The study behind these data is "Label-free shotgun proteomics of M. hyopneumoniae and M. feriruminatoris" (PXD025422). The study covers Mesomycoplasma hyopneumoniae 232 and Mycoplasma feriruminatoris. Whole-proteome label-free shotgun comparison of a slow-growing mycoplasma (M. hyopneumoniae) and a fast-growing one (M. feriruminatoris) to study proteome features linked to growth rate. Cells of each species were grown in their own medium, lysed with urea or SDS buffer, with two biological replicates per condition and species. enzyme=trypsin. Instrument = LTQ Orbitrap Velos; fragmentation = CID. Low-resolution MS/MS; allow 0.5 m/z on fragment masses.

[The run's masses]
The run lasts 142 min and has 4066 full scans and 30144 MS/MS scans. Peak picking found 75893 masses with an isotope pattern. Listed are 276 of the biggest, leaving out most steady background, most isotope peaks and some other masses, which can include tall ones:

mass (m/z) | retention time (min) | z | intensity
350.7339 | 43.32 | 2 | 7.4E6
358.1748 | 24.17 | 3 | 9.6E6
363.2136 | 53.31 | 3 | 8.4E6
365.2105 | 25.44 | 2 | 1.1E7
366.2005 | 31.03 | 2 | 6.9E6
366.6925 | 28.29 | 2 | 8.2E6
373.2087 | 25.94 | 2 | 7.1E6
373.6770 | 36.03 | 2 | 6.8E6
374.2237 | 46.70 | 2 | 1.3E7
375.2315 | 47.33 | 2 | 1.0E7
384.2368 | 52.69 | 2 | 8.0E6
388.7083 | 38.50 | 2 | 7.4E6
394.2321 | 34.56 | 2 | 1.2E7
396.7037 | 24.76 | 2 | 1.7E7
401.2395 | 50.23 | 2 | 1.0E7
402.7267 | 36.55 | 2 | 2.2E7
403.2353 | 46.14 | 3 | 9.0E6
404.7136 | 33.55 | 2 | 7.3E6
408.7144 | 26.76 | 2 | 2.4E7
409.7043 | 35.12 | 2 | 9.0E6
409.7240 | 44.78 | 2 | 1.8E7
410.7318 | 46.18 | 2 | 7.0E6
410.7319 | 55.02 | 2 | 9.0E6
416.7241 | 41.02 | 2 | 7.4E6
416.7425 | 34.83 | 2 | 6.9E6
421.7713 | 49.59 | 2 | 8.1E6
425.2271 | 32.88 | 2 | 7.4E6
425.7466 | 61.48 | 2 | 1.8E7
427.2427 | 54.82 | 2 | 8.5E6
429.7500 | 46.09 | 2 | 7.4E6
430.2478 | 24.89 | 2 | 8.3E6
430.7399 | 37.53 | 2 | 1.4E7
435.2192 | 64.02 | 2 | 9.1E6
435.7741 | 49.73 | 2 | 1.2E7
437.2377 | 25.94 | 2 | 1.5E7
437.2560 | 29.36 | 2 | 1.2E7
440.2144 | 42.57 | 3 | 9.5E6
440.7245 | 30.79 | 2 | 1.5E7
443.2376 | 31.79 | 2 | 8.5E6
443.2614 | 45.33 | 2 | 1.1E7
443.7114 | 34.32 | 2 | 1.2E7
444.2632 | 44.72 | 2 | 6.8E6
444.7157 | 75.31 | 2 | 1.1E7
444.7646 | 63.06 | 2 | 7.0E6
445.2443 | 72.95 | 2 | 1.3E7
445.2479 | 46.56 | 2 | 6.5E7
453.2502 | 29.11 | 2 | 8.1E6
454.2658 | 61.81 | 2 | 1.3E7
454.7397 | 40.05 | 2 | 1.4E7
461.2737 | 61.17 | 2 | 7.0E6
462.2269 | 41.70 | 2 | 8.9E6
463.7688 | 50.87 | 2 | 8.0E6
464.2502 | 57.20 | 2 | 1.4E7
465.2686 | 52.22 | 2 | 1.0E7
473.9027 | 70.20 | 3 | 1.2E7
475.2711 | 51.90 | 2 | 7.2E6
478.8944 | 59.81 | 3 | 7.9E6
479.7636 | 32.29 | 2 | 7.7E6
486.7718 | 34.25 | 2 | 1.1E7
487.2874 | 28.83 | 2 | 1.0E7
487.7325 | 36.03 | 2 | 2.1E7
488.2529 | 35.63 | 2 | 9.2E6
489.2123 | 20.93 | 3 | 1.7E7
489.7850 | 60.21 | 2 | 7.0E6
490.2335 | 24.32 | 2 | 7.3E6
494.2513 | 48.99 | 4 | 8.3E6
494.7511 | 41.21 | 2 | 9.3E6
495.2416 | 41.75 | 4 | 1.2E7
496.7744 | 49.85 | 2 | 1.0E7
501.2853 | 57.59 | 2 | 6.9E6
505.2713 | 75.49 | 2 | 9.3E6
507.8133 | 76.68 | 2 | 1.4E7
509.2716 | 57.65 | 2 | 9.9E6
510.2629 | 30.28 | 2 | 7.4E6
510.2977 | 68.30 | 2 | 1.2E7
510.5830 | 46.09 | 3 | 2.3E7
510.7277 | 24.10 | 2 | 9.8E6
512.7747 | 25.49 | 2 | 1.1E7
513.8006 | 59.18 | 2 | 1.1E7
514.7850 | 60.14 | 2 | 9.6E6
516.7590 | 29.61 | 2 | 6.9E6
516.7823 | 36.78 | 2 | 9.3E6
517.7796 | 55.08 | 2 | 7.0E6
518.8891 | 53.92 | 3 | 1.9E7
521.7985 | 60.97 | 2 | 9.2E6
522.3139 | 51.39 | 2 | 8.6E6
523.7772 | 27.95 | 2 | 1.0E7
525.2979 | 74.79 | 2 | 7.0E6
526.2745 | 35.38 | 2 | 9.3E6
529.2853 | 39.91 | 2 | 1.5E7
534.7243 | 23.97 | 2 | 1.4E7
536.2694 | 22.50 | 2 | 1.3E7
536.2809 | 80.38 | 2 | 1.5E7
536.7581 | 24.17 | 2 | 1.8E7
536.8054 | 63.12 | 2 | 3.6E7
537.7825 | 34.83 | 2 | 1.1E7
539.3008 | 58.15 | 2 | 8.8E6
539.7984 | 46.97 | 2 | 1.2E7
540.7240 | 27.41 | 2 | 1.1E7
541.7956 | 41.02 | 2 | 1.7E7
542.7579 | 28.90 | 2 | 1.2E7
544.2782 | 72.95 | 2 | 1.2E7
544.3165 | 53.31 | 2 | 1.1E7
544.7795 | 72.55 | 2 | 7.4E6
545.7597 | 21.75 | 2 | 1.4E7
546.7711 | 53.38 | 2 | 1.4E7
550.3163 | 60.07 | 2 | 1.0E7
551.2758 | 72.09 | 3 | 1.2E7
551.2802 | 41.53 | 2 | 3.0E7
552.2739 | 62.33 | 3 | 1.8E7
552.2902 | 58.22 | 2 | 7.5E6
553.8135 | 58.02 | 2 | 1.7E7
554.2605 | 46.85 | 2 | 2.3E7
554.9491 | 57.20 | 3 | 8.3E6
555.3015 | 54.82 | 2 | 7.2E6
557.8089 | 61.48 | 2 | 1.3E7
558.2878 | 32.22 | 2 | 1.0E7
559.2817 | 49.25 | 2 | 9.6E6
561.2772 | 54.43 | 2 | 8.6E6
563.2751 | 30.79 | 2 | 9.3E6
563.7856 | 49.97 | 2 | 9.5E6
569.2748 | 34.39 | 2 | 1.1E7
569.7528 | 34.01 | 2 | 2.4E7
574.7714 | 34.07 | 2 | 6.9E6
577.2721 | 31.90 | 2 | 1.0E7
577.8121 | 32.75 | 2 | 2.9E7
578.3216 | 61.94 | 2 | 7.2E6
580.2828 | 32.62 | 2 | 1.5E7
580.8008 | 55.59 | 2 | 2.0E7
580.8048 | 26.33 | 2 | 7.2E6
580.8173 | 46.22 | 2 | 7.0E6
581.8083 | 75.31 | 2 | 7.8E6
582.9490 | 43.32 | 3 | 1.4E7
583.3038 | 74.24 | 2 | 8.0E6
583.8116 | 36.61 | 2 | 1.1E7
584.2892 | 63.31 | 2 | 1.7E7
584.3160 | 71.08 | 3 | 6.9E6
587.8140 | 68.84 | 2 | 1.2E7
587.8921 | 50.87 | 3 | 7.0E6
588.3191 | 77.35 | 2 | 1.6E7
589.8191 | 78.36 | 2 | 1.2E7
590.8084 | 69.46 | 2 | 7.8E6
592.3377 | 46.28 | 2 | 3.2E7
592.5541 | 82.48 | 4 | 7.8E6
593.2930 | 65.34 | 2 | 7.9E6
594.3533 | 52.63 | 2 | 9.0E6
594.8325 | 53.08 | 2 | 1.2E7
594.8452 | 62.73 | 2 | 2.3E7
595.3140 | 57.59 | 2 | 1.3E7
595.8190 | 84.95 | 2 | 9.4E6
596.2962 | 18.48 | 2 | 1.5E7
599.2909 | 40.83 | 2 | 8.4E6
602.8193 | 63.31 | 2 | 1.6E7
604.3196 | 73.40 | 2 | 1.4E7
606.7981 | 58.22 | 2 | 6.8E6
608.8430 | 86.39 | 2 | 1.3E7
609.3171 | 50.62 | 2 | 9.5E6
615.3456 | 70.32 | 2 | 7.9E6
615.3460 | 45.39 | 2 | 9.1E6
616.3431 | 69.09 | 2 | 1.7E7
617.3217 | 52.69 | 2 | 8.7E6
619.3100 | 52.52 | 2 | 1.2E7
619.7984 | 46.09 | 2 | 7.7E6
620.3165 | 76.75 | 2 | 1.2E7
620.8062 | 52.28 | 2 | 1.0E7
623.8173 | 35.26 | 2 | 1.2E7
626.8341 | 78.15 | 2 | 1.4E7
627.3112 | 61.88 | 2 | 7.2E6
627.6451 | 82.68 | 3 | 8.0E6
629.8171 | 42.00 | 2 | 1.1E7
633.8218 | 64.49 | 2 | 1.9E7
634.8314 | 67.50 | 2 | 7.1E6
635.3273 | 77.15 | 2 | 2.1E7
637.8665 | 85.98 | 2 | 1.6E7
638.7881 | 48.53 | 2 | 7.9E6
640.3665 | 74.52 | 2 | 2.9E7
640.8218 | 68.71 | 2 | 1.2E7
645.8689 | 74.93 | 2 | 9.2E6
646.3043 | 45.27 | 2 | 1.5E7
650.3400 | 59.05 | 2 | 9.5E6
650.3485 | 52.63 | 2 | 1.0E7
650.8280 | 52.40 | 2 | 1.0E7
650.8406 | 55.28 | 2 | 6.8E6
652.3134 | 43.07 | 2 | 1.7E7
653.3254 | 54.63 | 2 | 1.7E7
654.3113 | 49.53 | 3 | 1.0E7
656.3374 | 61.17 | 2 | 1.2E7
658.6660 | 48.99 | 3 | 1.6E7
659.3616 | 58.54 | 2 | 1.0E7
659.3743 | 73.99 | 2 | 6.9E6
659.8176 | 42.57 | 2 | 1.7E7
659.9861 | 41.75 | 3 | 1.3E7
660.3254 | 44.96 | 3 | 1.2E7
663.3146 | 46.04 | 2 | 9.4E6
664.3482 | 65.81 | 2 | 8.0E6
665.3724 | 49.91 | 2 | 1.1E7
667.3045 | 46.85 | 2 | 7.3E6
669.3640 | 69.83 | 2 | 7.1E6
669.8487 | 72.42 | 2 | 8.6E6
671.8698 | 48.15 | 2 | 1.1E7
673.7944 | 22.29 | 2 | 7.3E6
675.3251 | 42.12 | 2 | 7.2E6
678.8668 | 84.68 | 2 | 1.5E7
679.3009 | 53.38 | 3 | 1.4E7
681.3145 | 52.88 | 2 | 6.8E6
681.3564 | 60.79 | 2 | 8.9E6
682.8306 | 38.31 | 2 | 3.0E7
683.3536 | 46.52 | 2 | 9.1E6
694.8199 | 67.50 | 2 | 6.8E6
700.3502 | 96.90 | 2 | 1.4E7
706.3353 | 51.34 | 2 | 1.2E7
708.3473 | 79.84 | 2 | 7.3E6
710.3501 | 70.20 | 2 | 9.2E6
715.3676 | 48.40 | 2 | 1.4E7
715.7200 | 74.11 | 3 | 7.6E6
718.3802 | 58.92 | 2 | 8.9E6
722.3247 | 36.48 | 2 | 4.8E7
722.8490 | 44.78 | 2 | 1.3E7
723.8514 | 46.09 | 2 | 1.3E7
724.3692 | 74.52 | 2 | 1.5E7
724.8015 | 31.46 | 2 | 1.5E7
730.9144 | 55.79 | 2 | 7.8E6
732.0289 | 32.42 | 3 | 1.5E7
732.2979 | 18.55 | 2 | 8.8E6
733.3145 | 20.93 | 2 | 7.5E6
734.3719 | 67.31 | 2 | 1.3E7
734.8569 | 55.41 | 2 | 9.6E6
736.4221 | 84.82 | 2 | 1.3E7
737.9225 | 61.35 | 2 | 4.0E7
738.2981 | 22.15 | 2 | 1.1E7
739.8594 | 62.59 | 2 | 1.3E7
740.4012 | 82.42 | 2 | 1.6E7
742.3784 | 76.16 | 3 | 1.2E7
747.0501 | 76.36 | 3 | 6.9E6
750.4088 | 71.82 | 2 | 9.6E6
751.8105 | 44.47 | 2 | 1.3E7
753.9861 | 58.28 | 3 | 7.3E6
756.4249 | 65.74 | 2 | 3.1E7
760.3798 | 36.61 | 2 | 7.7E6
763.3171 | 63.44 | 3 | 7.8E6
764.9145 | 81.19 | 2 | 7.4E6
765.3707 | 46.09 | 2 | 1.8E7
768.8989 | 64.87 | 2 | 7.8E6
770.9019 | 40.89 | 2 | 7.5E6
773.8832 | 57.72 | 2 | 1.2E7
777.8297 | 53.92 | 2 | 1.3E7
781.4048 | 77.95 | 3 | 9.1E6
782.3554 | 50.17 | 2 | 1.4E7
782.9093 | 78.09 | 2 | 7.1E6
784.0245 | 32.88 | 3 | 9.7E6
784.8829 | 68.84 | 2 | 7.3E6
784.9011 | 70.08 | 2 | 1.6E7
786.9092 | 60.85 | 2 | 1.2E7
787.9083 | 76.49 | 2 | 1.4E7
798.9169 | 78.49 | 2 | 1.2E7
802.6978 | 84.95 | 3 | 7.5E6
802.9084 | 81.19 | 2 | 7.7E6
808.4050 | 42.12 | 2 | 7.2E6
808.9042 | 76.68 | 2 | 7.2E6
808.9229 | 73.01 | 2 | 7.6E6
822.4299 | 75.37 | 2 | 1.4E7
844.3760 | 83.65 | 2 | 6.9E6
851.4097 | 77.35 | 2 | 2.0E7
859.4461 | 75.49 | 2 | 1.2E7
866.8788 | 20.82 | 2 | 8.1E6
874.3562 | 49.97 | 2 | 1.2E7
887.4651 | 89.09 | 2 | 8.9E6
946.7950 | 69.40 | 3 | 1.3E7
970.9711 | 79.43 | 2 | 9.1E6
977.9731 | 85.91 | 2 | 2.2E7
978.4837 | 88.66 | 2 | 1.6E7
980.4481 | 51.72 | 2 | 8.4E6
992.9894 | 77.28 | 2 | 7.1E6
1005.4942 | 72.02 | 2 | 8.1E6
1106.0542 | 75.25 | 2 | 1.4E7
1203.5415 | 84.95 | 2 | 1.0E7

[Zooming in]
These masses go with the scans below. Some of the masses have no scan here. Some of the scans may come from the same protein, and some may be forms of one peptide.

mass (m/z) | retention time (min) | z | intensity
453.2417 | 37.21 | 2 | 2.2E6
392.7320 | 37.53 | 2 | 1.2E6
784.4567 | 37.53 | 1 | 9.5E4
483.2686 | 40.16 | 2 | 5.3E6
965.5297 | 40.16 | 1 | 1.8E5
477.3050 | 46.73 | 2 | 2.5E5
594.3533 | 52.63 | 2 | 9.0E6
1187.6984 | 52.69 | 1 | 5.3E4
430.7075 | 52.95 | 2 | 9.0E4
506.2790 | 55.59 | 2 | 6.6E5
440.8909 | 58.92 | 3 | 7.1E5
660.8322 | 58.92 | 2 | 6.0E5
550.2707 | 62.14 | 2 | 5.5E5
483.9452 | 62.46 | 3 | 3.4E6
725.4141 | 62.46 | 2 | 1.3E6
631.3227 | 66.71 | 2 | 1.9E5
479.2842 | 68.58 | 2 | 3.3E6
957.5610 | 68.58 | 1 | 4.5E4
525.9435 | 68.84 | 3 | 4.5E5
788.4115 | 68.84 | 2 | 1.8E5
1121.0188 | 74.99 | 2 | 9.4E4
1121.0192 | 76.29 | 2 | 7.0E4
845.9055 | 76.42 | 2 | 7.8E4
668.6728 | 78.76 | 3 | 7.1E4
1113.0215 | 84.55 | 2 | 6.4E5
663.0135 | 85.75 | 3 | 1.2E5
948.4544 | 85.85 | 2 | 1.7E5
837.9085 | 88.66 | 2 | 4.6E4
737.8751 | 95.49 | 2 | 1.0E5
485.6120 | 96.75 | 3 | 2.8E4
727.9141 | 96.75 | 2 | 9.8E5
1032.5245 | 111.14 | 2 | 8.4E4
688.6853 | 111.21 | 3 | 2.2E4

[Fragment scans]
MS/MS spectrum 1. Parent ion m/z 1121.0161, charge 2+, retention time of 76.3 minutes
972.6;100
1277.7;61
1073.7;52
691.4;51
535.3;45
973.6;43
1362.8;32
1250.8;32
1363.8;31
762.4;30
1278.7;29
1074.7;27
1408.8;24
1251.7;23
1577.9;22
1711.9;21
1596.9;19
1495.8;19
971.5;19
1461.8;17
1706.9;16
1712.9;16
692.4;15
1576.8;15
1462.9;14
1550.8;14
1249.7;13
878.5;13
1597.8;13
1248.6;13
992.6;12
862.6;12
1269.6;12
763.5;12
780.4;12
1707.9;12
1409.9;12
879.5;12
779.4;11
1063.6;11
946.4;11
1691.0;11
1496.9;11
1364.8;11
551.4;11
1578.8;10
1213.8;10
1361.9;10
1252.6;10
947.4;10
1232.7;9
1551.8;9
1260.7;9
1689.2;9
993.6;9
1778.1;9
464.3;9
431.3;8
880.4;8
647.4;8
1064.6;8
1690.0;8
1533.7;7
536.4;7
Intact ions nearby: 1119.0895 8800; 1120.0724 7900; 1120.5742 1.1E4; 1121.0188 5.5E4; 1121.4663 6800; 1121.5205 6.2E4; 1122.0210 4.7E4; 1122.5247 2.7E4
ID: NSQSLDTSMGM[Oxidation]TPLAGVAMGTR (50%); or NSQSIDTSMGM[Oxidation]TPLAGVAMGTR (50%)
I/L variants: identical fragment masses.
Assignments for the first candidate: 464.3 = y4; 535.3 = y5; 536.4 = y5+i; 691.4 = y7; 692.4 = y7+i; 762.4 = y8; 763.5 = y8+i; 972.6 = y10; 973.6 = y10+i; 1073.7 = y11; 1074.7 = y11+i; 1260.7 = y13-NH3; 1269.6 = b12; 1277.7 = y13; 1278.7 = y13+i; 1408.8 = y14; 1409.9 = y14+i; 1495.8 = y15; 1496.9 = y15+i; 1533.7 = b15-NH3; 1550.8 = b15; 1551.8 = b15+i; 1596.9 = y16; 1597.8 = y16+i; 1706.9 = b17; 1707.9 = b17+i; 1711.9 = y17; 1712.9 = y17+i

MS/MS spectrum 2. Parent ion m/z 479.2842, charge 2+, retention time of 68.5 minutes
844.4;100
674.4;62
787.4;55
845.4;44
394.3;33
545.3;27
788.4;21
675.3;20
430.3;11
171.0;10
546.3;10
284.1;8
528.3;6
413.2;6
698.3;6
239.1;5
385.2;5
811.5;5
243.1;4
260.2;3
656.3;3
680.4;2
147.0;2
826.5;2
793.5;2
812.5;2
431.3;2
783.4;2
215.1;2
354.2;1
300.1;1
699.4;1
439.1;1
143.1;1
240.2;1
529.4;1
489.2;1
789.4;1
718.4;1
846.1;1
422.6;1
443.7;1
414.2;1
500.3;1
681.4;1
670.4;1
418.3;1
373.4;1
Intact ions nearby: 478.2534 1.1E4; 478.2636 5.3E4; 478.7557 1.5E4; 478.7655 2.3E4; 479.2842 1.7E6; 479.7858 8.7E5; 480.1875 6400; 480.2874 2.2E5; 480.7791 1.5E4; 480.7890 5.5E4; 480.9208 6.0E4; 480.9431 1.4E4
ID: IGLEDGLIK (99%)
Assignments: 147.0 = y1; 171.0 = b2; 243.1 = y2-NH3; 260.2 = y2; 284.1 = b3; 394.3 = y7^2; 430.3 = y4; 431.3 = y4+i; 545.3 = y5; 546.3 = y5+i; 656.3 = y6-H2O; 674.4 = y6; 675.3 = y6+i; 680.4 = b7-H2O; 681.4 = b7-H2O+i; 698.3 = b7; 699.4 = b7+i; 787.4 = y7; 788.4 = y7+i; 793.5 = b8-H2O; 811.5 = b8; 812.5 = b8+i; 826.5 = y8-H2O; 844.4 = y8; 845.4 = y8+i

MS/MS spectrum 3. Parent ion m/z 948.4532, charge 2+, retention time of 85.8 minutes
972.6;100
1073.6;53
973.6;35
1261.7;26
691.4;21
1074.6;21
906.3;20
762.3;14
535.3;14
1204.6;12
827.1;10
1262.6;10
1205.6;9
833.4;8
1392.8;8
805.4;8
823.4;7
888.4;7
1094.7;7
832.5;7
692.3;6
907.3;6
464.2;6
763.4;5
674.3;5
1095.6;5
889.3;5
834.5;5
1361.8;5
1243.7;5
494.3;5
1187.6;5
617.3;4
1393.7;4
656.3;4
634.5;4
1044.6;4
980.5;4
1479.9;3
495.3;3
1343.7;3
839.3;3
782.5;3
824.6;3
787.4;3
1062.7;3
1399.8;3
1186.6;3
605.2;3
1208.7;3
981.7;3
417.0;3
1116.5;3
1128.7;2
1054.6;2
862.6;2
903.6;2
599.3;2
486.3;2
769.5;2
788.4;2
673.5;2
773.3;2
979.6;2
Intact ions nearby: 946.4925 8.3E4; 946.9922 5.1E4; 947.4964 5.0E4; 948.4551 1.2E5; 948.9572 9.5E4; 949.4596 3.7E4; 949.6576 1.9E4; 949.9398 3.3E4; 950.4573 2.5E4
ID: SLDTSMGMTPLAGVAMGTR (50%); or SIDTSMGMTPLAGVAMGTR (50%)
I/L variants: identical fragment masses.
Assignments for the first candidate: 464.2 = y4; 486.3 = b5-H2O; 535.3 = y5; 634.5 = y6; 691.4 = y7; 692.3 = b7; 762.3 = y8; 763.4 = y8+i; 805.4 = b8-H2O; 823.4 = b8; 824.6 = b8+i; 906.3 = b9-H2O; 907.3 = b9-H2O+i; 972.6 = y10; 973.6 = y10+i; 1073.6 = y11; 1074.6 = y11+i; 1116.5 = b11-H2O; 1186.6 = y12-H2O; 1204.6 = y12; 1205.6 = b12; 1243.7 = y13-H2O; 1261.7 = y13; 1262.6 = b13; 1343.7 = b14-H2O; 1361.8 = b14; 1392.8 = y14; 1393.7 = y14+i

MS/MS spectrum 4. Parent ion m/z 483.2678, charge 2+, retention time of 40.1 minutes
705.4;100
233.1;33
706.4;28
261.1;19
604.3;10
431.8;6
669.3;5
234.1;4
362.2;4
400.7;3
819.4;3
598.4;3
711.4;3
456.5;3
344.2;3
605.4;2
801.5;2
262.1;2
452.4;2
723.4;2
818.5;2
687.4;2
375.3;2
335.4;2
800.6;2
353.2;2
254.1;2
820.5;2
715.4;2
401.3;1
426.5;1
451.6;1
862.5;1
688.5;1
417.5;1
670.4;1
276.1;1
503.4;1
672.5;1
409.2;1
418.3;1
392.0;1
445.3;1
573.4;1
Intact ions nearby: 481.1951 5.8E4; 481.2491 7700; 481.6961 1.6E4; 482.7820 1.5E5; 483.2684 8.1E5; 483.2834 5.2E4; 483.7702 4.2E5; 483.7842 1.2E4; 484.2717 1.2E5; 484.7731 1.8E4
ID: FITTQVEK (99%)
Assignments: 233.1 = a2; 261.1 = b2; 344.2 = b3-H2O; 362.2 = b3; 400.7 = y7-H2O^2; 604.3 = y5; 605.4 = y5+i; 705.4 = y6; 706.4 = y6+i; 819.4 = b7; 820.5 = b7+i

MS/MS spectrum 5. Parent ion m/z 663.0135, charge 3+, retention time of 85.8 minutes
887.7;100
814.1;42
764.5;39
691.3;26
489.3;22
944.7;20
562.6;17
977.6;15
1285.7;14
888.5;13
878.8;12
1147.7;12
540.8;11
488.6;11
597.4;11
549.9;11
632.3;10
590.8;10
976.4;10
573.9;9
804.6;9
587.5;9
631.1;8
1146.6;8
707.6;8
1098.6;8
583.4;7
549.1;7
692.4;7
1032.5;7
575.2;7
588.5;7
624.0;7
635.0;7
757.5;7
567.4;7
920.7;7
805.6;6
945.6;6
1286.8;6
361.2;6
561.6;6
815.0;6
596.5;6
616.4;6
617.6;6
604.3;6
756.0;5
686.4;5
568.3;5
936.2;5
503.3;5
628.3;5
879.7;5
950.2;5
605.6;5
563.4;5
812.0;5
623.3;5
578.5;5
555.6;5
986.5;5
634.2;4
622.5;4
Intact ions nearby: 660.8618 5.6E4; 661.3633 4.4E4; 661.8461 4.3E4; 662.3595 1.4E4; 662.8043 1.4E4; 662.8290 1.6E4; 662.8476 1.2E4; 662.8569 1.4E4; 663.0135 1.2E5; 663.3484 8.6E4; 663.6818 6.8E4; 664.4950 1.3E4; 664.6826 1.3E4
ID: VNFVNMHIGNGISLC[Carbamidomethyl]AIK (99%)
Assignments: 361.2 = b3; 488.6 = y9^2; 604.3 = y5; 691.3 = y6; 707.6 = y13^2; 764.5 = y14^2; 804.6 = y7; 814.1 = y15^2; 887.7 = y16^2; 944.7 = y17^2; 1032.5 = y10

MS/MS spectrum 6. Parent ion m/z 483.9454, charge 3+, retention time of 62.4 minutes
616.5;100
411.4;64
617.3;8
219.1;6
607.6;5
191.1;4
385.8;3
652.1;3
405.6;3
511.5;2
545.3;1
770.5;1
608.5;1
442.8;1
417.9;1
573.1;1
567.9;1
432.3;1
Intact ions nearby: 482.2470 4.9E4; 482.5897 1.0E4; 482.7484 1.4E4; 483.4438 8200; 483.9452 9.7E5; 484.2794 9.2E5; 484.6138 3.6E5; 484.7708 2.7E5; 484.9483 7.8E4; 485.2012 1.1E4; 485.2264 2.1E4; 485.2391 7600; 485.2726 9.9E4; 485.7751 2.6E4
ID: FAPLHNPGALATIK (99%)
Assignments: 191.1 = a2; 219.1 = b2; 385.8 = y8^2; 411.4 = y12^3; 511.5 = y10^2; 545.3 = y5; 607.6 = y12-H2O^2; 616.5 = y12^2 or y6; 652.1 = y13^2; 770.5 = y8

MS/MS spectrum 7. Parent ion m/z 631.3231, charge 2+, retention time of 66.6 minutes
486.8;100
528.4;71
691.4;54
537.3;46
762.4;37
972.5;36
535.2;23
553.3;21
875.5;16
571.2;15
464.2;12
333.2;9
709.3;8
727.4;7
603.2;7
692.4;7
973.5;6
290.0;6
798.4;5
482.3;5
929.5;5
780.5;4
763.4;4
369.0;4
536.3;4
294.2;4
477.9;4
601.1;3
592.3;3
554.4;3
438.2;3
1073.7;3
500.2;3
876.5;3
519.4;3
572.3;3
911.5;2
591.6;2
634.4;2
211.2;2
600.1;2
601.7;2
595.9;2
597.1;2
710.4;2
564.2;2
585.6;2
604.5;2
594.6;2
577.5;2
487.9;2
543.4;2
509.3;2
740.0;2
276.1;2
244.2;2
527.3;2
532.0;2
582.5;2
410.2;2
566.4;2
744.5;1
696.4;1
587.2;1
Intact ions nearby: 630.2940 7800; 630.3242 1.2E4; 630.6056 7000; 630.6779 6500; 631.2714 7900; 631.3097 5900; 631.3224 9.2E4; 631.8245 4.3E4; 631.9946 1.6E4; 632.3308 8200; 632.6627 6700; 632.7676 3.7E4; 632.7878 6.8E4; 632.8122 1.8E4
ID: GMTPLAGVAMGTR (99%)
Assignments: 290.0 = b3; 333.2 = y3; 438.2 = y9^2; 464.2 = y4; 482.3 = b5-H2O; 486.8 = y10^2; 500.2 = b5; 528.4 = y11-H2O^2; 535.2 = y5; 536.3 = y5+i; 537.3 = y11^2; 553.3 = b6-H2O; 554.4 = b6-H2O+i; 571.2 = b6; 572.3 = b6+i; 634.4 = y6; 691.4 = y7; 692.4 = y7+i; 709.3 = b8-H2O; 710.4 = b8-H2O+i; 727.4 = b8; 762.4 = y8; 763.4 = y8+i; 780.5 = b9-H2O; 798.4 = b9; 875.5 = y9; 876.5 = y9+i; 911.5 = b10-H2O; 929.5 = b10; 972.5 = y10; 973.5 = y10+i; 1073.7 = y11

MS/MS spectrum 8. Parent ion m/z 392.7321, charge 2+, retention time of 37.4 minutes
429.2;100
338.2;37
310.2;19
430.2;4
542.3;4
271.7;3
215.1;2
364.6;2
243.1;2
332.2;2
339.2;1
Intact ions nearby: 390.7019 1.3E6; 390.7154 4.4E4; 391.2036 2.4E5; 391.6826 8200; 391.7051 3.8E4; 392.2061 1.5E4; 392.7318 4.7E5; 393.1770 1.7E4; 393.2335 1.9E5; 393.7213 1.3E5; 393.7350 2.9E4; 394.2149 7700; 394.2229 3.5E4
ID: ELIPNAK (98%)
Assignments: 243.1 = b2; 271.7 = y5^2; 332.2 = y3; 338.2 = b3-H2O; 429.2 = y4; 430.2 = y4+i; 542.3 = y5

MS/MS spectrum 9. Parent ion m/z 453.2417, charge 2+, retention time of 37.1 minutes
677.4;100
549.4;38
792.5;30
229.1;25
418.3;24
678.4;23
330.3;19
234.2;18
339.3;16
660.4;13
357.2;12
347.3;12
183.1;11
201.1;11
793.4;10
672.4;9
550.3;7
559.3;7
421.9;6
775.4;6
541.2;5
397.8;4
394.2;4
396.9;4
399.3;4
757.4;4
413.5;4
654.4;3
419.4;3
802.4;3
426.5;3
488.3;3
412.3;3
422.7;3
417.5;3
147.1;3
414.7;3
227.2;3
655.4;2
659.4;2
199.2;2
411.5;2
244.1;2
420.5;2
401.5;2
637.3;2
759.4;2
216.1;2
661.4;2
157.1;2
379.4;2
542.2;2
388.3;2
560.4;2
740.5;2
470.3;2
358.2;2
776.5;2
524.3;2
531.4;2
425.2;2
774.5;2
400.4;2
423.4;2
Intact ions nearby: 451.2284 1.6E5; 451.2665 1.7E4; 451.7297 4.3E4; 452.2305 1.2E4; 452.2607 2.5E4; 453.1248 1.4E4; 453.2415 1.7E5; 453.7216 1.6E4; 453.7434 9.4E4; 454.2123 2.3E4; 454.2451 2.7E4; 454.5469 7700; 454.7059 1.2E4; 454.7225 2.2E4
ID: LDQMAISK (99%)
Assignments: 147.1 = y1; 201.1 = a2; 216.1 = y2-H2O; 229.1 = b2; 234.2 = y2; 330.3 = y3-NH3 or y6-H2O^2; 339.3 = b3-H2O; 347.3 = y3; 357.2 = b3; 358.2 = b3+i; 396.9 = y7^2; 418.3 = y4; 419.4 = y4+i; 470.3 = b4-H2O; 488.3 = b4; 541.2 = b5-H2O; 549.4 = y5; 550.3 = y5+i; 559.3 = b5; 560.4 = b5+i; 654.4 = b6-H2O; 659.4 = y6-H2O; 660.4 = y6-NH3; 661.4 = y6-NH3+i; 672.4 = b6; 677.4 = y6; 678.4 = y6+i; 759.4 = b7; 775.4 = y7-NH3; 776.5 = y7-NH3+i; 792.5 = y7; 793.4 = y7+i

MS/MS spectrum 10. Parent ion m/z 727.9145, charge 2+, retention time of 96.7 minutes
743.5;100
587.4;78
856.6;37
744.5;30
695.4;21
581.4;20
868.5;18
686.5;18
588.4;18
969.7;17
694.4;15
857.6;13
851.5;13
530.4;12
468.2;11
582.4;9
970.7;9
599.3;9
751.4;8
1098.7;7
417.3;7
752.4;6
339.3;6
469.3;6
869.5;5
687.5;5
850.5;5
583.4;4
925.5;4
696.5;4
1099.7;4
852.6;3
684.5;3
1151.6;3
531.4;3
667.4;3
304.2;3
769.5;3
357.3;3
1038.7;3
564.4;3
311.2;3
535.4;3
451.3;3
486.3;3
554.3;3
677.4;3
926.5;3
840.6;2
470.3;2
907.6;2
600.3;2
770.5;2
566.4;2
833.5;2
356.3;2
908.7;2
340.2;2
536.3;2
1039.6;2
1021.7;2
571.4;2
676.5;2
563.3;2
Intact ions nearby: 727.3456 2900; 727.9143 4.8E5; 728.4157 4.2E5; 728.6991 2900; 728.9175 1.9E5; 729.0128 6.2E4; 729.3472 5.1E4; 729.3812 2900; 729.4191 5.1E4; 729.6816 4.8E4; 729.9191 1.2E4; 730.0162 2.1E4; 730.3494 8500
ID: ENLELLGVGLIER (99%)
Assignments: 304.2 = y2; 339.3 = b3-H2O; 357.3 = b3; 417.3 = y3; 468.2 = b4-H2O; 486.3 = b4; 530.4 = y4; 531.4 = y4+i; 581.4 = b5-H2O; 587.4 = y5; 588.4 = y5+i; 599.3 = b5; 600.3 = b5+i; 686.5 = y6; 687.5 = y6+i; 694.4 = b6-H2O; 695.4 = b6-NH3; 696.5 = b6-NH3+i; 743.5 = y7; 744.5 = y7+i; 751.4 = b7-H2O; 769.5 = b7; 850.5 = b8-H2O; 851.5 = b8-NH3; 852.6 = b8-NH3+i; 856.6 = y8; 857.6 = y8+i; 868.5 = b8; 869.5 = b8+i; 907.6 = b9-H2O; 925.5 = b9; 926.5 = b9+i; 969.7 = y9; 970.7 = y9+i; 1021.7 = b10-NH3; 1038.7 = b10; 1039.6 = b10+i; 1098.7 = y10; 1099.7 = y10+i; 1151.6 = b11

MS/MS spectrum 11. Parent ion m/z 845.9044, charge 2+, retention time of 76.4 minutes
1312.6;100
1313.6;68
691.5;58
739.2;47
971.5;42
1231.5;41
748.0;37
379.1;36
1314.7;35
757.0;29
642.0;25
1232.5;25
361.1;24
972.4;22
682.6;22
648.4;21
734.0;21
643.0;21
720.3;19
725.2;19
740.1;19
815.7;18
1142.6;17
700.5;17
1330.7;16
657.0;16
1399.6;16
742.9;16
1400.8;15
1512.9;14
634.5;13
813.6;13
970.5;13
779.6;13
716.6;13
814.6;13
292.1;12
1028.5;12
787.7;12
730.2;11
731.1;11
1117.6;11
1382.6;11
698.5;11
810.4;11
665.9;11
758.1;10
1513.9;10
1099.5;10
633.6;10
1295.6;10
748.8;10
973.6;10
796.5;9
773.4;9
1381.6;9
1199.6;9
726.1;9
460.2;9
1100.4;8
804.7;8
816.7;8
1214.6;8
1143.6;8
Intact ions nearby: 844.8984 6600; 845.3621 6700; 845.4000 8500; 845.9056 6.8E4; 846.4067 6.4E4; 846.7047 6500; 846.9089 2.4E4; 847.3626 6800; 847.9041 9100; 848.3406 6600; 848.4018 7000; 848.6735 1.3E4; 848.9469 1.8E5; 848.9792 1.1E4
Compared with scan 5, the neutral mass is about 296.22 Da lighter. Moved by the same mass, divided by the ion's charge: that scan's y15^2 to 665.9 (y12^2 here), y16^2 to 739.2 (y13^2 here), y17^2 to 796.5 (y14^2 here).
ID: VNFVNM[Oxidation]HIGNGISLC[Carbamidomethyl] (99%)
Assignments: 292.1 = y2; 361.1 = b3 or y3-H2O; 379.1 = y3; 460.2 = b4; 657.0 = b12^2 or y12-H2O^2; 665.9 = y12^2; 691.5 = b13-H2O^2; 700.5 = b13^2; 720.3 = y7; 739.2 = y13^2; 748.0 = b14-H2O^2; 757.0 = b14^2; 796.5 = y14^2; 970.5 = y9; 971.5 = b8; 972.4 = b8+i; 1028.5 = b9; 1099.5 = y10-H2O; 1117.6 = y10; 1142.6 = b10; 1143.6 = b10+i; 1199.6 = b11; 1231.5 = y11; 1232.5 = y11+i; 1295.6 = b12-NH3; 1312.6 = b12; 1313.6 = b12+i; 1330.7 = y12; 1381.6 = b13-H2O; 1382.6 = b13-NH3; 1399.6 = b13; 1400.8 = b13+i

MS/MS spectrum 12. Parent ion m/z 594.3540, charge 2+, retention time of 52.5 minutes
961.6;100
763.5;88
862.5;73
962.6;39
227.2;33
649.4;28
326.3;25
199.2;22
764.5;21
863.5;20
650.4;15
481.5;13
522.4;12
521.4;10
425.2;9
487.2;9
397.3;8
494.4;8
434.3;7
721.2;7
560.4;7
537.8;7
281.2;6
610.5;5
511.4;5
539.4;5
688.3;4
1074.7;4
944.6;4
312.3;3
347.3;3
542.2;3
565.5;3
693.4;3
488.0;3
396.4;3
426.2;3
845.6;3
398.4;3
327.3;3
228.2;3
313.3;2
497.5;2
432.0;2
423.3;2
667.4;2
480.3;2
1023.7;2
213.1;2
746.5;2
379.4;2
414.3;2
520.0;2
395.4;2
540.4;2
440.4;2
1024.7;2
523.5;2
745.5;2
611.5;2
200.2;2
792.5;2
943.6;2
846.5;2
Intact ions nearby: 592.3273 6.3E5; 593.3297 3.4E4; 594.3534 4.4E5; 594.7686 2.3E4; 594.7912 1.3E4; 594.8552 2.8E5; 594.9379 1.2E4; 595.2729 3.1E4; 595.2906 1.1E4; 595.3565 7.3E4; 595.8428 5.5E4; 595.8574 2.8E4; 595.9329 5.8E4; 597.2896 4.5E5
ID: ILVVNAGSSSIK (99%)
Assignments: 199.2 = a2; 227.2 = b2; 326.3 = b3; 347.3 = y3; 397.3 = a4; 425.2 = b4; 426.2 = b4+i; 434.3 = y4; 481.5 = y10^2; 511.4 = a5; 521.4 = y5 or b5-H2O; 522.4 = b5-NH3; 523.5 = b5-NH3+i; 539.4 = b5; 540.4 = b5+i; 560.4 = y6-H2O; 610.5 = b6; 611.5 = b6+i; 649.4 = y7; 650.4 = y7+i; 667.4 = b7; 746.5 = y8-NH3; 763.5 = y8; 764.5 = y8+i; 862.5 = y9; 863.5 = y9+i; 944.6 = y10-NH3; 961.6 = y10; 962.6 = y10+i; 1023.7 = b11-H2O; 1074.7 = y11

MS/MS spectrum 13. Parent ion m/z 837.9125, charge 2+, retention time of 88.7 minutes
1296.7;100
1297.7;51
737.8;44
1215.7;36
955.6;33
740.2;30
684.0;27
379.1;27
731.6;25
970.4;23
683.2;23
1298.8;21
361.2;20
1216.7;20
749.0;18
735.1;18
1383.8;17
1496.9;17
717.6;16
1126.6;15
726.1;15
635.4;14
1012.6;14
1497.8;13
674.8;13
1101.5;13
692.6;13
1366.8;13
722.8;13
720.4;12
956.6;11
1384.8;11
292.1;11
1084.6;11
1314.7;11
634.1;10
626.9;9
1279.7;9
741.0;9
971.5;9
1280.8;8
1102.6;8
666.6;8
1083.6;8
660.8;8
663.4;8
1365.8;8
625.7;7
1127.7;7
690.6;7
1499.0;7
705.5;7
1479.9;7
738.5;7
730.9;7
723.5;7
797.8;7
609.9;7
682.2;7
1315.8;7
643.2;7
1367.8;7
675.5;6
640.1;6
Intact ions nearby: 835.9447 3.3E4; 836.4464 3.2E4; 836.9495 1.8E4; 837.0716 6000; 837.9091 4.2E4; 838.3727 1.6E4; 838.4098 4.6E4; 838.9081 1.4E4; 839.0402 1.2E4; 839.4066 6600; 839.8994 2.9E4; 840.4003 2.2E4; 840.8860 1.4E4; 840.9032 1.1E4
Relative to scan 11, the neutral mass is about 15.98 Da lighter. Recurring here: scan 11's y2, y3, y7 and y9. Moved by the same mass: that scan's b8 to 955.6, b9 to 1012.6, b10 to 1126.6, b12 to 1296.7, b13 to 1383.8.
ID: VNFVNMHIGNGISLC[Carbamidomethyl] (99%)
Assignments: 292.1 = y2; 361.2 = b3; 379.1 = y3; 663.4 = y6; 692.6 = b13^2; 705.5 = b6; 720.4 = y7; 731.6 = y13^2; 749.0 = b14^2; 955.6 = b8; 956.6 = b8+i; 970.4 = y9; 971.5 = y9+i; 1012.6 = b9; 1083.6 = y10-H2O; 1084.6 = y10-NH3; 1101.5 = y10; 1102.6 = y10+i; 1126.6 = b10; 1127.7 = b10+i; 1215.7 = y11; 1216.7 = y11+i; 1279.7 = b12-NH3; 1280.8 = b12-NH3+i; 1296.7 = b12; 1297.7 = b12+i; 1314.7 = y12; 1315.8 = y12+i; 1365.8 = b13-H2O; 1366.8 = b13-NH3; 1367.8 = b13-NH3+i; 1383.8 = b13; 1384.8 = b13+i; 1479.9 = b14-NH3; 1496.9 = b14; 1497.8 = b14+i

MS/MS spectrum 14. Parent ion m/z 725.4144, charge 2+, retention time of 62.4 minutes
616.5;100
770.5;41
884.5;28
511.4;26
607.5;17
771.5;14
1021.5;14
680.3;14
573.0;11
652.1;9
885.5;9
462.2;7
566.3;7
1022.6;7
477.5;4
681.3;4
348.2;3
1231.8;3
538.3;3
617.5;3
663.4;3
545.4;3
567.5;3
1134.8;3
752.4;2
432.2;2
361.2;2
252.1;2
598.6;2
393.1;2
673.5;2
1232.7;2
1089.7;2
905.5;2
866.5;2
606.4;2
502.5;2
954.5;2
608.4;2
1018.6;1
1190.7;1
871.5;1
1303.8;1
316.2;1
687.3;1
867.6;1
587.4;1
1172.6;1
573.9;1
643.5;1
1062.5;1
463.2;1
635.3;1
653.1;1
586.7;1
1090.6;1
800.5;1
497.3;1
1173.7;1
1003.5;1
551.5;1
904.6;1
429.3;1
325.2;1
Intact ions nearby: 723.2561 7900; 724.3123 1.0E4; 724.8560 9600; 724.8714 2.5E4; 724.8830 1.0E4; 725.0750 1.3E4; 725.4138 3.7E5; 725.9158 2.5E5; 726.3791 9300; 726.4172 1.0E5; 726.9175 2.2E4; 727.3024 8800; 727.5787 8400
Same neutral mass as scan 6, at another charge and at about the same time. Shared peaks include that scan's y5, y8, y10^2 and y13^2.
ID: FAPLHNPGALATIK (99%)
Assignments: 361.2 = y3; 432.2 = y4; 511.4 = y10^2; 538.3 = a5; 545.4 = y5; 566.3 = b5; 607.5 = y12-H2O^2; 616.5 = y6 or y12^2; 652.1 = y13^2; 663.4 = b6-NH3; 673.5 = y7; 680.3 = b6; 681.3 = b6+i; 752.4 = y8-H2O; 770.5 = y8; 771.5 = y8+i; 884.5 = y9; 885.5 = y9+i; 1018.6 = b10; 1021.5 = y10; 1022.6 = y10+i; 1134.8 = y11; 1231.8 = y12; 1232.7 = y12+i; 1303.8 = b13

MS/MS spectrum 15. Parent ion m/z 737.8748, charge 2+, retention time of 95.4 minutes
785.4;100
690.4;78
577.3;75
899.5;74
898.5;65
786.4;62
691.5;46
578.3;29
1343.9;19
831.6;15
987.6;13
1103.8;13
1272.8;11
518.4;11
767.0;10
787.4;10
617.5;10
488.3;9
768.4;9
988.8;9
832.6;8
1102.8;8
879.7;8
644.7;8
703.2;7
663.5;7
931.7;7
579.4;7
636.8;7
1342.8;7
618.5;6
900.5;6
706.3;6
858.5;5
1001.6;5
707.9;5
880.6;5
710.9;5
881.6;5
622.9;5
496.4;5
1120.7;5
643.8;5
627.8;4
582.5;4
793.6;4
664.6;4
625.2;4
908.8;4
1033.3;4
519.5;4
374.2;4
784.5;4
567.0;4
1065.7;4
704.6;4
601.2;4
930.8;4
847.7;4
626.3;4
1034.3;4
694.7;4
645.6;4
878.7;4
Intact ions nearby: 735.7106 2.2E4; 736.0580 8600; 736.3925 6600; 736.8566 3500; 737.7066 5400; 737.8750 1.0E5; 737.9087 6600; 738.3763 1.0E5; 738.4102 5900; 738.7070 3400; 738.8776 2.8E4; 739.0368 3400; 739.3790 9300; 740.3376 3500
ID: SGDIDPSIIPYLAN (70%)
Assignments: 488.3 = b5; 577.3 = y5; 578.3 = y5+i; 690.4 = y6; 691.5 = y6+i; 768.4 = b8-NH3; 785.4 = b8; 786.4 = b8+i; 898.5 = b9; 987.6 = y9; 988.8 = y9+i; 1102.8 = y10; 1342.8 = b13

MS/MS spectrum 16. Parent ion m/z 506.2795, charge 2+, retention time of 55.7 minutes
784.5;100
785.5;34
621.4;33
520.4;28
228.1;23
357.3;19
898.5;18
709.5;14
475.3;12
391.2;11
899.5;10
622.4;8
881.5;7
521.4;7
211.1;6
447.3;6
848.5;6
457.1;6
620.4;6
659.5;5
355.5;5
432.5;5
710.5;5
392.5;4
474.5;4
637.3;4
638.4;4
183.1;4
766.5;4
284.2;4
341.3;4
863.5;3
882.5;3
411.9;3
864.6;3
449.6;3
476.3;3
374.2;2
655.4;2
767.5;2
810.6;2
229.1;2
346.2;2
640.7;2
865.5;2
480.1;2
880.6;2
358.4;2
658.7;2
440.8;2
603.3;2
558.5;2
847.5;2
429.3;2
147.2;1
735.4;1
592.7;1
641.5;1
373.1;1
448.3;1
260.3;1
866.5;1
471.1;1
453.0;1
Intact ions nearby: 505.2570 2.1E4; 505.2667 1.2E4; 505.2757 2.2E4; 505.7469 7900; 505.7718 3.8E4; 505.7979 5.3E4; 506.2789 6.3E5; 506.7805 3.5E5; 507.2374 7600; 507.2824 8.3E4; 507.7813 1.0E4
ID: INYTYPIK (99%)
Assignments: 211.1 = b2-NH3; 228.1 = b2; 260.3 = y2; 357.3 = y3; 358.4 = y3+i; 374.2 = b3-NH3; 391.2 = b3; 475.3 = b4-NH3; 476.3 = b4-NH3+i; 520.4 = y4; 521.4 = y4+i; 621.4 = y5; 622.4 = y5+i; 637.3 = b5-H2O; 638.4 = b5-NH3; 655.4 = b5; 766.5 = y6-H2O; 767.5 = y6-H2O+i; 784.5 = y6; 785.5 = y6+i; 848.5 = b7-NH3; 881.5 = y7-NH3; 882.5 = y7-NH3+i; 898.5 = y7; 899.5 = y7+i

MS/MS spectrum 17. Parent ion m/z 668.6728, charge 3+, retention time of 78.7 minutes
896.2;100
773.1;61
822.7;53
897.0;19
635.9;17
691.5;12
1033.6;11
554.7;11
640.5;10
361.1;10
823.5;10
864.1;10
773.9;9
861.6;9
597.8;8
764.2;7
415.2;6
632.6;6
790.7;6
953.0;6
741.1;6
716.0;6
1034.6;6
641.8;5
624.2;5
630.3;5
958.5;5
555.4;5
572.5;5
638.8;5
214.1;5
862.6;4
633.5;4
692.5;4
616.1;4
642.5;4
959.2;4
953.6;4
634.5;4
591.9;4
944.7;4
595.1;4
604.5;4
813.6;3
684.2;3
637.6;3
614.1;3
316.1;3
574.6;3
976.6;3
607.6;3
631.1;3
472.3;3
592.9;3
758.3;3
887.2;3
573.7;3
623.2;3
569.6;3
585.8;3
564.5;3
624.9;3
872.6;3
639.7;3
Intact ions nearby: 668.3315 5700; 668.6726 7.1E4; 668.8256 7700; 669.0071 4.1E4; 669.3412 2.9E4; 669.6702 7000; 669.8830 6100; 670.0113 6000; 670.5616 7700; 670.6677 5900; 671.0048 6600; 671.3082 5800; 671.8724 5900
Against scan 5, the neutral mass is about 16.98 Da heavier. Recurring here: scan 5's b3, y5 and y6. Shifted by that mass, divided by the ion's charge: that scan's y13^2 to 716.0, y14^2 to 773.1, y15^2 to 822.7, y16^2 to 896.2, y17^2 to 953.0.
ID: VNFVNM[Oxidation]HIGN[Deamidated]GISLC[Carbamidomethyl]AIK (95%)
Assignments: 214.1 = b2; 361.1 = b3; 604.5 = y5; 635.9 = y17^3; 642.5 = y12^2; 691.5 = y6; 692.5 = y6+i; 716.0 = y13^2; 773.1 = y14^2; 822.7 = y15^2; 861.6 = y8; 862.6 = y8+i; 864.1 = b16-H2O^2; 896.2 = y16^2; 953.0 = y17^2; 976.6 = y9; 1033.6 = y10; 1034.6 = y10+i

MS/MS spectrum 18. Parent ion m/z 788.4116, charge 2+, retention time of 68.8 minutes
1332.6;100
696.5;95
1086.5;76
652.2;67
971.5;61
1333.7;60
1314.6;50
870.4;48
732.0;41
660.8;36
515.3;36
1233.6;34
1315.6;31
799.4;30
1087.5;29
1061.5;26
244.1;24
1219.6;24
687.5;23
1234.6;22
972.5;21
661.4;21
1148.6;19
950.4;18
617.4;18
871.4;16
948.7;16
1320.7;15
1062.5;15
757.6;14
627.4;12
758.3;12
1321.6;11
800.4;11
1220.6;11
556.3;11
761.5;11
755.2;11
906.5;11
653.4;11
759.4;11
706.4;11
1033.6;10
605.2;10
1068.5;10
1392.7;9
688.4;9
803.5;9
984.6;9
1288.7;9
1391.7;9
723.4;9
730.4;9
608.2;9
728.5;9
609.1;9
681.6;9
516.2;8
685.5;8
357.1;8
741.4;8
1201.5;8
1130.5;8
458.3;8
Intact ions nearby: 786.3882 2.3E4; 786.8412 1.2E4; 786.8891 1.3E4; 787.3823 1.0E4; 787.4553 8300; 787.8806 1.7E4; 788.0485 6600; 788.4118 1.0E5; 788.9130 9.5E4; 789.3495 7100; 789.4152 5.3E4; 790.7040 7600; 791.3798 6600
ID: LAASFDTAFHGTIPK (99%)
Assignments: 244.1 = y2; 357.1 = y3; 458.3 = y4; 515.3 = y5; 516.2 = y5+i; 605.2 = b6; 617.4 = y11^2; 652.2 = y6; 660.8 = y12^2; 696.5 = y13^2; 706.4 = b7 or b14-H2O^2; 732.0 = y14^2; 799.4 = y7; 800.4 = y7+i; 870.4 = y8; 871.4 = y8+i; 906.5 = b9-H2O; 971.5 = y9; 972.5 = y9+i; 1061.5 = b10; 1062.5 = b10+i; 1068.5 = y10-H2O; 1086.5 = y10; 1087.5 = y10+i; 1201.5 = b12-H2O; 1219.6 = b12; 1220.6 = b12+i; 1233.6 = y11; 1234.6 = y11+i; 1314.6 = b13-H2O; 1315.6 = b13-H2O+i; 1320.7 = y12; 1321.6 = y12+i; 1332.6 = b13; 1333.7 = b13+i; 1391.7 = y13; 1392.7 = y13+i

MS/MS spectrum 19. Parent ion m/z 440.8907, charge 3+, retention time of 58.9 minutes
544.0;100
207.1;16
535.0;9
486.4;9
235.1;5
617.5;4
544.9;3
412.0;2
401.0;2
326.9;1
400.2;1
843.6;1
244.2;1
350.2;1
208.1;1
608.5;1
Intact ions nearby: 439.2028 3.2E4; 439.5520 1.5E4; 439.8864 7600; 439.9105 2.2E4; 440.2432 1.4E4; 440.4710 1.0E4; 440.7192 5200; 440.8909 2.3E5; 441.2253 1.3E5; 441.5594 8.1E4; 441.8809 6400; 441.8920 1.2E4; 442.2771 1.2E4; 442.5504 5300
Compared with scan 18, the neutral mass is about 255.16 Da lighter. Shared peaks include scan 18's y2 and y11^2. Moved by the same mass: scan 18's b6 to 350.2 (b3 here).
ID: SFDTAFHGTIPK (99%)
Assignments: 207.1 = a2; 235.1 = b2; 244.2 = y2; 350.2 = b3; 412.0 = y11^3; 486.4 = y9^2; 535.0 = y10-H2O^2; 544.0 = y10^2; 617.5 = y11^2

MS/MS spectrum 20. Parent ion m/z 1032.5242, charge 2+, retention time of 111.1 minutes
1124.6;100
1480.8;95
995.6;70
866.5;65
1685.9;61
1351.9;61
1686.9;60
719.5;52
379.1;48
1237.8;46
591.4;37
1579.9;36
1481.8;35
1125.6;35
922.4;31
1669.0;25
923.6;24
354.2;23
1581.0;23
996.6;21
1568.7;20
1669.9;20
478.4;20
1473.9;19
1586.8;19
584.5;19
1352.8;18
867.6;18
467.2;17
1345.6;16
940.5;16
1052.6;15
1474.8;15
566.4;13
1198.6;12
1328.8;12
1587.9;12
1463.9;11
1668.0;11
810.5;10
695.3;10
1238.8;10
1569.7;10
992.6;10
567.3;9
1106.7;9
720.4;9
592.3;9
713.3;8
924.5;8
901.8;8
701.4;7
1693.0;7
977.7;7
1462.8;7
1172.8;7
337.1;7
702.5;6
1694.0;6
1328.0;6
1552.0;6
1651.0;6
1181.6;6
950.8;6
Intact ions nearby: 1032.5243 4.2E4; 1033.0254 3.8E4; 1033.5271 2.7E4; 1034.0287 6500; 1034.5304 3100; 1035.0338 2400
ID: ENQLVENLEEFQLVGFR (99%)
Assignments: 354.2 = b3-H2O; 379.1 = y3; 467.2 = b4-H2O; 478.4 = y4; 566.4 = b5-H2O; 584.5 = b5; 591.4 = y5; 592.3 = y5+i; 695.3 = b6-H2O; 701.4 = y6-H2O; 713.3 = b6; 719.5 = y6; 720.4 = y6+i; 810.5 = b7-NH3; 866.5 = y7; 867.6 = y7+i; 940.5 = b8; 977.7 = y8-H2O; 995.6 = y8; 996.6 = y8+i; 1052.6 = b9-NH3; 1106.7 = y9-H2O; 1124.6 = y9; 1125.6 = y9+i; 1181.6 = b10-NH3; 1198.6 = b10; 1237.8 = y10; 1238.8 = y10+i; 1345.6 = b11; 1351.9 = y11; 1352.8 = y11+i; 1462.8 = y12-H2O; 1463.9 = y12-NH3; 1473.9 = b12; 1474.8 = b12+i; 1480.8 = y12; 1481.8 = y12+i; 1579.9 = y13; 1581.0 = y13+i; 1586.8 = b13; 1587.9 = b13+i; 1669.0 = b14-NH3; 1669.9 = b14-NH3+i; 1685.9 = b14; 1686.9 = b14+i; 1693.0 = y14; 1694.0 = y14+i

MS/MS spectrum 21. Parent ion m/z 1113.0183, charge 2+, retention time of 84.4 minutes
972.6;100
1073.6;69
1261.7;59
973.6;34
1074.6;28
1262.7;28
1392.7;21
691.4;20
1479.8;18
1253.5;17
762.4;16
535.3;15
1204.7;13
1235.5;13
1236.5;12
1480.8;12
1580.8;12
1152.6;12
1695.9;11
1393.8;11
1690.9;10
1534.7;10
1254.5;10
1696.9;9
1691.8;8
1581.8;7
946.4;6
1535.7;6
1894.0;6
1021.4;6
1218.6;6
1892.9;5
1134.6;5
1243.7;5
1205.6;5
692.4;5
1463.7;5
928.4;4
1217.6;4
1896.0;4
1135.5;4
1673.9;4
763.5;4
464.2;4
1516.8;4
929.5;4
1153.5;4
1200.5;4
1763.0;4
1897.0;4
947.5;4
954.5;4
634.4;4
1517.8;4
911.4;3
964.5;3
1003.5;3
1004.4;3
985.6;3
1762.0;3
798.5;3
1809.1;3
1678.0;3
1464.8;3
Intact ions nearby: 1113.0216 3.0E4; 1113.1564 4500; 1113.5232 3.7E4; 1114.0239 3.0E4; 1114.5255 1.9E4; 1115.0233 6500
ID: NSQSLDTSMGMTPLAGVAMGTR (50%); or NSQSIDTSMGMTPLAGVAMGTR (50%)
I/L variants: identical fragment masses.
Assignments for the first candidate: 464.2 = y4; 535.3 = y5; 634.4 = y6; 691.4 = y7; 692.4 = y7+i; 762.4 = y8; 763.5 = y8+i; 946.4 = b9-H2O; 954.5 = y10-H2O; 964.5 = b9; 972.6 = y10; 973.6 = y10+i; 1003.5 = b10-H2O; 1021.4 = b10; 1073.6 = y11; 1074.6 = y11+i; 1134.6 = b11-H2O; 1152.6 = b11; 1153.5 = b11+i; 1204.7 = y12; 1205.6 = y12+i; 1235.5 = b12-H2O; 1243.7 = y13-H2O; 1253.5 = b12; 1254.5 = b12+i; 1261.7 = y13; 1262.7 = y13+i; 1392.7 = y14; 1393.8 = y14+i; 1463.7 = b14; 1464.8 = b14+i; 1479.8 = y15; 1480.8 = y15+i; 1516.8 = b15-H2O; 1534.7 = b15; 1535.7 = b15+i; 1580.8 = y16; 1581.8 = y16+i; 1673.9 = b17-NH3; 1690.9 = b17; 1691.8 = b17+i; 1695.9 = y17; 1696.9 = y17+i; 1892.9 = b19; 1894.0 = b19+i; 1896.0 = y19; 1897.0 = y19+i

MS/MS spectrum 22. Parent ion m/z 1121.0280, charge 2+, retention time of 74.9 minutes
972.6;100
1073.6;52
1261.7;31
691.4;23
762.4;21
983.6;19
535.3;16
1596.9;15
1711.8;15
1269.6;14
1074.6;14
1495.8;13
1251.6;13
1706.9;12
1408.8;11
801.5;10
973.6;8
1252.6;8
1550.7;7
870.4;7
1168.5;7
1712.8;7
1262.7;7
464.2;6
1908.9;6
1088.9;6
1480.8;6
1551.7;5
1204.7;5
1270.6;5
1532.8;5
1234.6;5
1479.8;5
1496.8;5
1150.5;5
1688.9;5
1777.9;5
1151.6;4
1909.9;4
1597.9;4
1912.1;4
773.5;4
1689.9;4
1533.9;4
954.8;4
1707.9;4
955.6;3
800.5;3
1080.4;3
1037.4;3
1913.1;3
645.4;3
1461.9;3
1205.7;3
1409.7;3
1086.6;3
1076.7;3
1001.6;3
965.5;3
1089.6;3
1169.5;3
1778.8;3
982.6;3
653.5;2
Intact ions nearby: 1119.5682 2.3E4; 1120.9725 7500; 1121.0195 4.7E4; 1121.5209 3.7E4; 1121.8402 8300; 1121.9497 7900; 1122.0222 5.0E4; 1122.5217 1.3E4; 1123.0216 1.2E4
ID: NSQSLDTSM[Oxidation]GMTPLAGVAMGTR (45%); or NSQSIDTSM[Oxidation]GMTPLAGVAMGTR (45%)
I/L variants: identical fragment masses.
Assignments for the first candidate: 464.2 = y4; 535.3 = y5; 645.4 = b6; 691.4 = y7; 762.4 = y8; 972.6 = y10; 973.6 = y10+i; 1037.4 = b10; 1073.6 = y11; 1074.6 = y11+i; 1150.5 = b11-H2O; 1168.5 = b11; 1169.5 = b11+i; 1204.7 = y12; 1205.7 = y12+i; 1251.6 = b12-H2O; 1261.7 = y13; 1262.7 = y13+i; 1269.6 = b12; 1270.6 = b12+i; 1408.8 = y14; 1409.7 = y14+i; 1479.8 = b14; 1480.8 = b14+i; 1495.8 = y15; 1496.8 = y15+i; 1532.8 = b15-H2O; 1533.9 = b15-H2O+i; 1550.7 = b15; 1551.7 = b15+i; 1596.9 = y16; 1597.9 = y16+i; 1688.9 = b17-H2O; 1706.9 = b17; 1707.9 = b17+i; 1711.8 = y17; 1712.8 = y17+i; 1777.9 = b18; 1778.8 = b18+i; 1908.9 = b19; 1909.9 = b19+i; 1912.1 = y19; 1913.1 = y19+i

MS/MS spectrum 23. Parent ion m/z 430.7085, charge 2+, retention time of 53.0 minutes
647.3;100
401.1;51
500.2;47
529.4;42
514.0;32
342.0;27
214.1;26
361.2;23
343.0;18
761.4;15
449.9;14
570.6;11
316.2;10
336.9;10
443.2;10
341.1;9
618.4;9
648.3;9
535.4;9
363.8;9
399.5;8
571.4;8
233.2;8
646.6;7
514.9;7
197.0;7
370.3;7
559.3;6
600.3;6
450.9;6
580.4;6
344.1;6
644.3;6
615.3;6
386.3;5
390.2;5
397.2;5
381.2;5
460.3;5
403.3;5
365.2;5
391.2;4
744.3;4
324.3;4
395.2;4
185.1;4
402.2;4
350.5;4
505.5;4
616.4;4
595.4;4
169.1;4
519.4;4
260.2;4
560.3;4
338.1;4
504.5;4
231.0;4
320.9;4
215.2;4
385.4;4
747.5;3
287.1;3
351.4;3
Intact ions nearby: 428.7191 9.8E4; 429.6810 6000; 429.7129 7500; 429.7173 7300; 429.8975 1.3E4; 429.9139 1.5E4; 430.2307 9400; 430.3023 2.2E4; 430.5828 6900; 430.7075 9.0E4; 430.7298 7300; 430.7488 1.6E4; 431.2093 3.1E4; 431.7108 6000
Compared with scan 13, the neutral mass is about 814.41 Da lighter. Shared peaks include scan 13's b3. Moved by the same mass: that scan's y10 to 287.1 (y2 here), y11 to 401.1 (y3 here), y12 to 500.2 (y4 here).
ID: VNFVNMH (99%)
Assignments: 197.0 = b2-NH3; 214.1 = b2; 287.1 = y2; 361.2 = b3; 401.1 = y3; 402.2 = y3+i; 443.2 = b4-NH3; 460.3 = b4; 500.2 = y4; 647.3 = y5; 648.3 = y5+i; 744.3 = y6-NH3; 761.4 = y6

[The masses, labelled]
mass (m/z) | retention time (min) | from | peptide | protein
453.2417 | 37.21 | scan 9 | LDQMAISK | ackA
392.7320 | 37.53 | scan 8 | ELIPNAK | ackA
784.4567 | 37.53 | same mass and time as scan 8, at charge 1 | ELIPNAK | ackA
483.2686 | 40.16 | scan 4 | FITTQVEK | ackA
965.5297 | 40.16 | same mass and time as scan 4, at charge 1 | FITTQVEK | ackA
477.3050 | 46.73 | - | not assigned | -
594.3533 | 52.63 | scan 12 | ILVVNAGSSSIK | ackA
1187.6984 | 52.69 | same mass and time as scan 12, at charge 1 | ILVVNAGSSSIK | ackA
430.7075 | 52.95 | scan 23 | VNFVNMH | ackA
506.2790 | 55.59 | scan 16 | INYTYPIK | ackA
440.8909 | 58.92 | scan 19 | SFDTAFHGTIPK | ackA
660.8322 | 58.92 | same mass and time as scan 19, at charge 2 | SFDTAFHGTIPK | ackA
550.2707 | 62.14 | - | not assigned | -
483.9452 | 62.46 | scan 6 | FAPLHNPGALATIK | ackA
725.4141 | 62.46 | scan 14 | FAPLHNPGALATIK | ackA
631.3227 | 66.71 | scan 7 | GMTPLAGVAMGTR | ackA
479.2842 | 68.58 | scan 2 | IGLEDGLIK | ackA
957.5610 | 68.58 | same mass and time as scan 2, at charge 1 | IGLEDGLIK | ackA
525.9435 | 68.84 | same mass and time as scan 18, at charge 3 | LAASFDTAFHGTIPK | ackA
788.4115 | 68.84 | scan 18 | LAASFDTAFHGTIPK | ackA
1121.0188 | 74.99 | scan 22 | NSQSLDTSM[Oxidation]GMTPLAGVAMGTR (I or L uncertain) | ackA
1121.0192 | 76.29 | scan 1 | NSQSLDTSMGM[Oxidation]TPLAGVAMGTR (I or L uncertain) | ackA
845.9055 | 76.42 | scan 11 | VNFVNM[Oxidation]HIGNGISLC[Carbamidomethyl] | ackA
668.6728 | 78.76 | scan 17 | VNFVNM[Oxidation]HIGN[Deamidated]GISLC[Carbamidomethyl]AIK | ackA
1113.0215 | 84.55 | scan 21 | NSQSLDTSMGMTPLAGVAMGTR (I or L uncertain) | ackA
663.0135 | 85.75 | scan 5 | VNFVNMHIGNGISLC[Carbamidomethyl]AIK | ackA
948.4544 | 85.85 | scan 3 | SLDTSMGMTPLAGVAMGTR (I or L uncertain) | ackA
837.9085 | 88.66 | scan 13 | VNFVNMHIGNGISLC[Carbamidomethyl] | ackA
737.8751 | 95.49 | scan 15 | SGDIDPSIIPYLAN (uncertain) | ackA, if the peptide is right
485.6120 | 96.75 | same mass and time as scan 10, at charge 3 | ENLELLGVGLIER | ackA
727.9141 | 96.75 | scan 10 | ENLELLGVGLIER | ackA
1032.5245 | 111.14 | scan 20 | ENQLVENLEEFQLVGFR | ackA
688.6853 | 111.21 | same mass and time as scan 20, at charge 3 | ENQLVENLEEFQLVGFR | ackA

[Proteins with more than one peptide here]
- Scans 1, 2, 3, 4, 5, 6, 7, 8, 9, 10, 11, 12, 13, 14, 16, 17, 18, 19, 20, 21, 22 and 23: 17 peptides of Acetate kinase (ackA, Q600F0, Mesomycoplasma hyopneumoniae). These scans cover residues 5-16, 23-44, 74-90, 104-111, 118-131, 135-164, 185-192 and 199-238 of its 402 residues. Scan 15 may belong here too.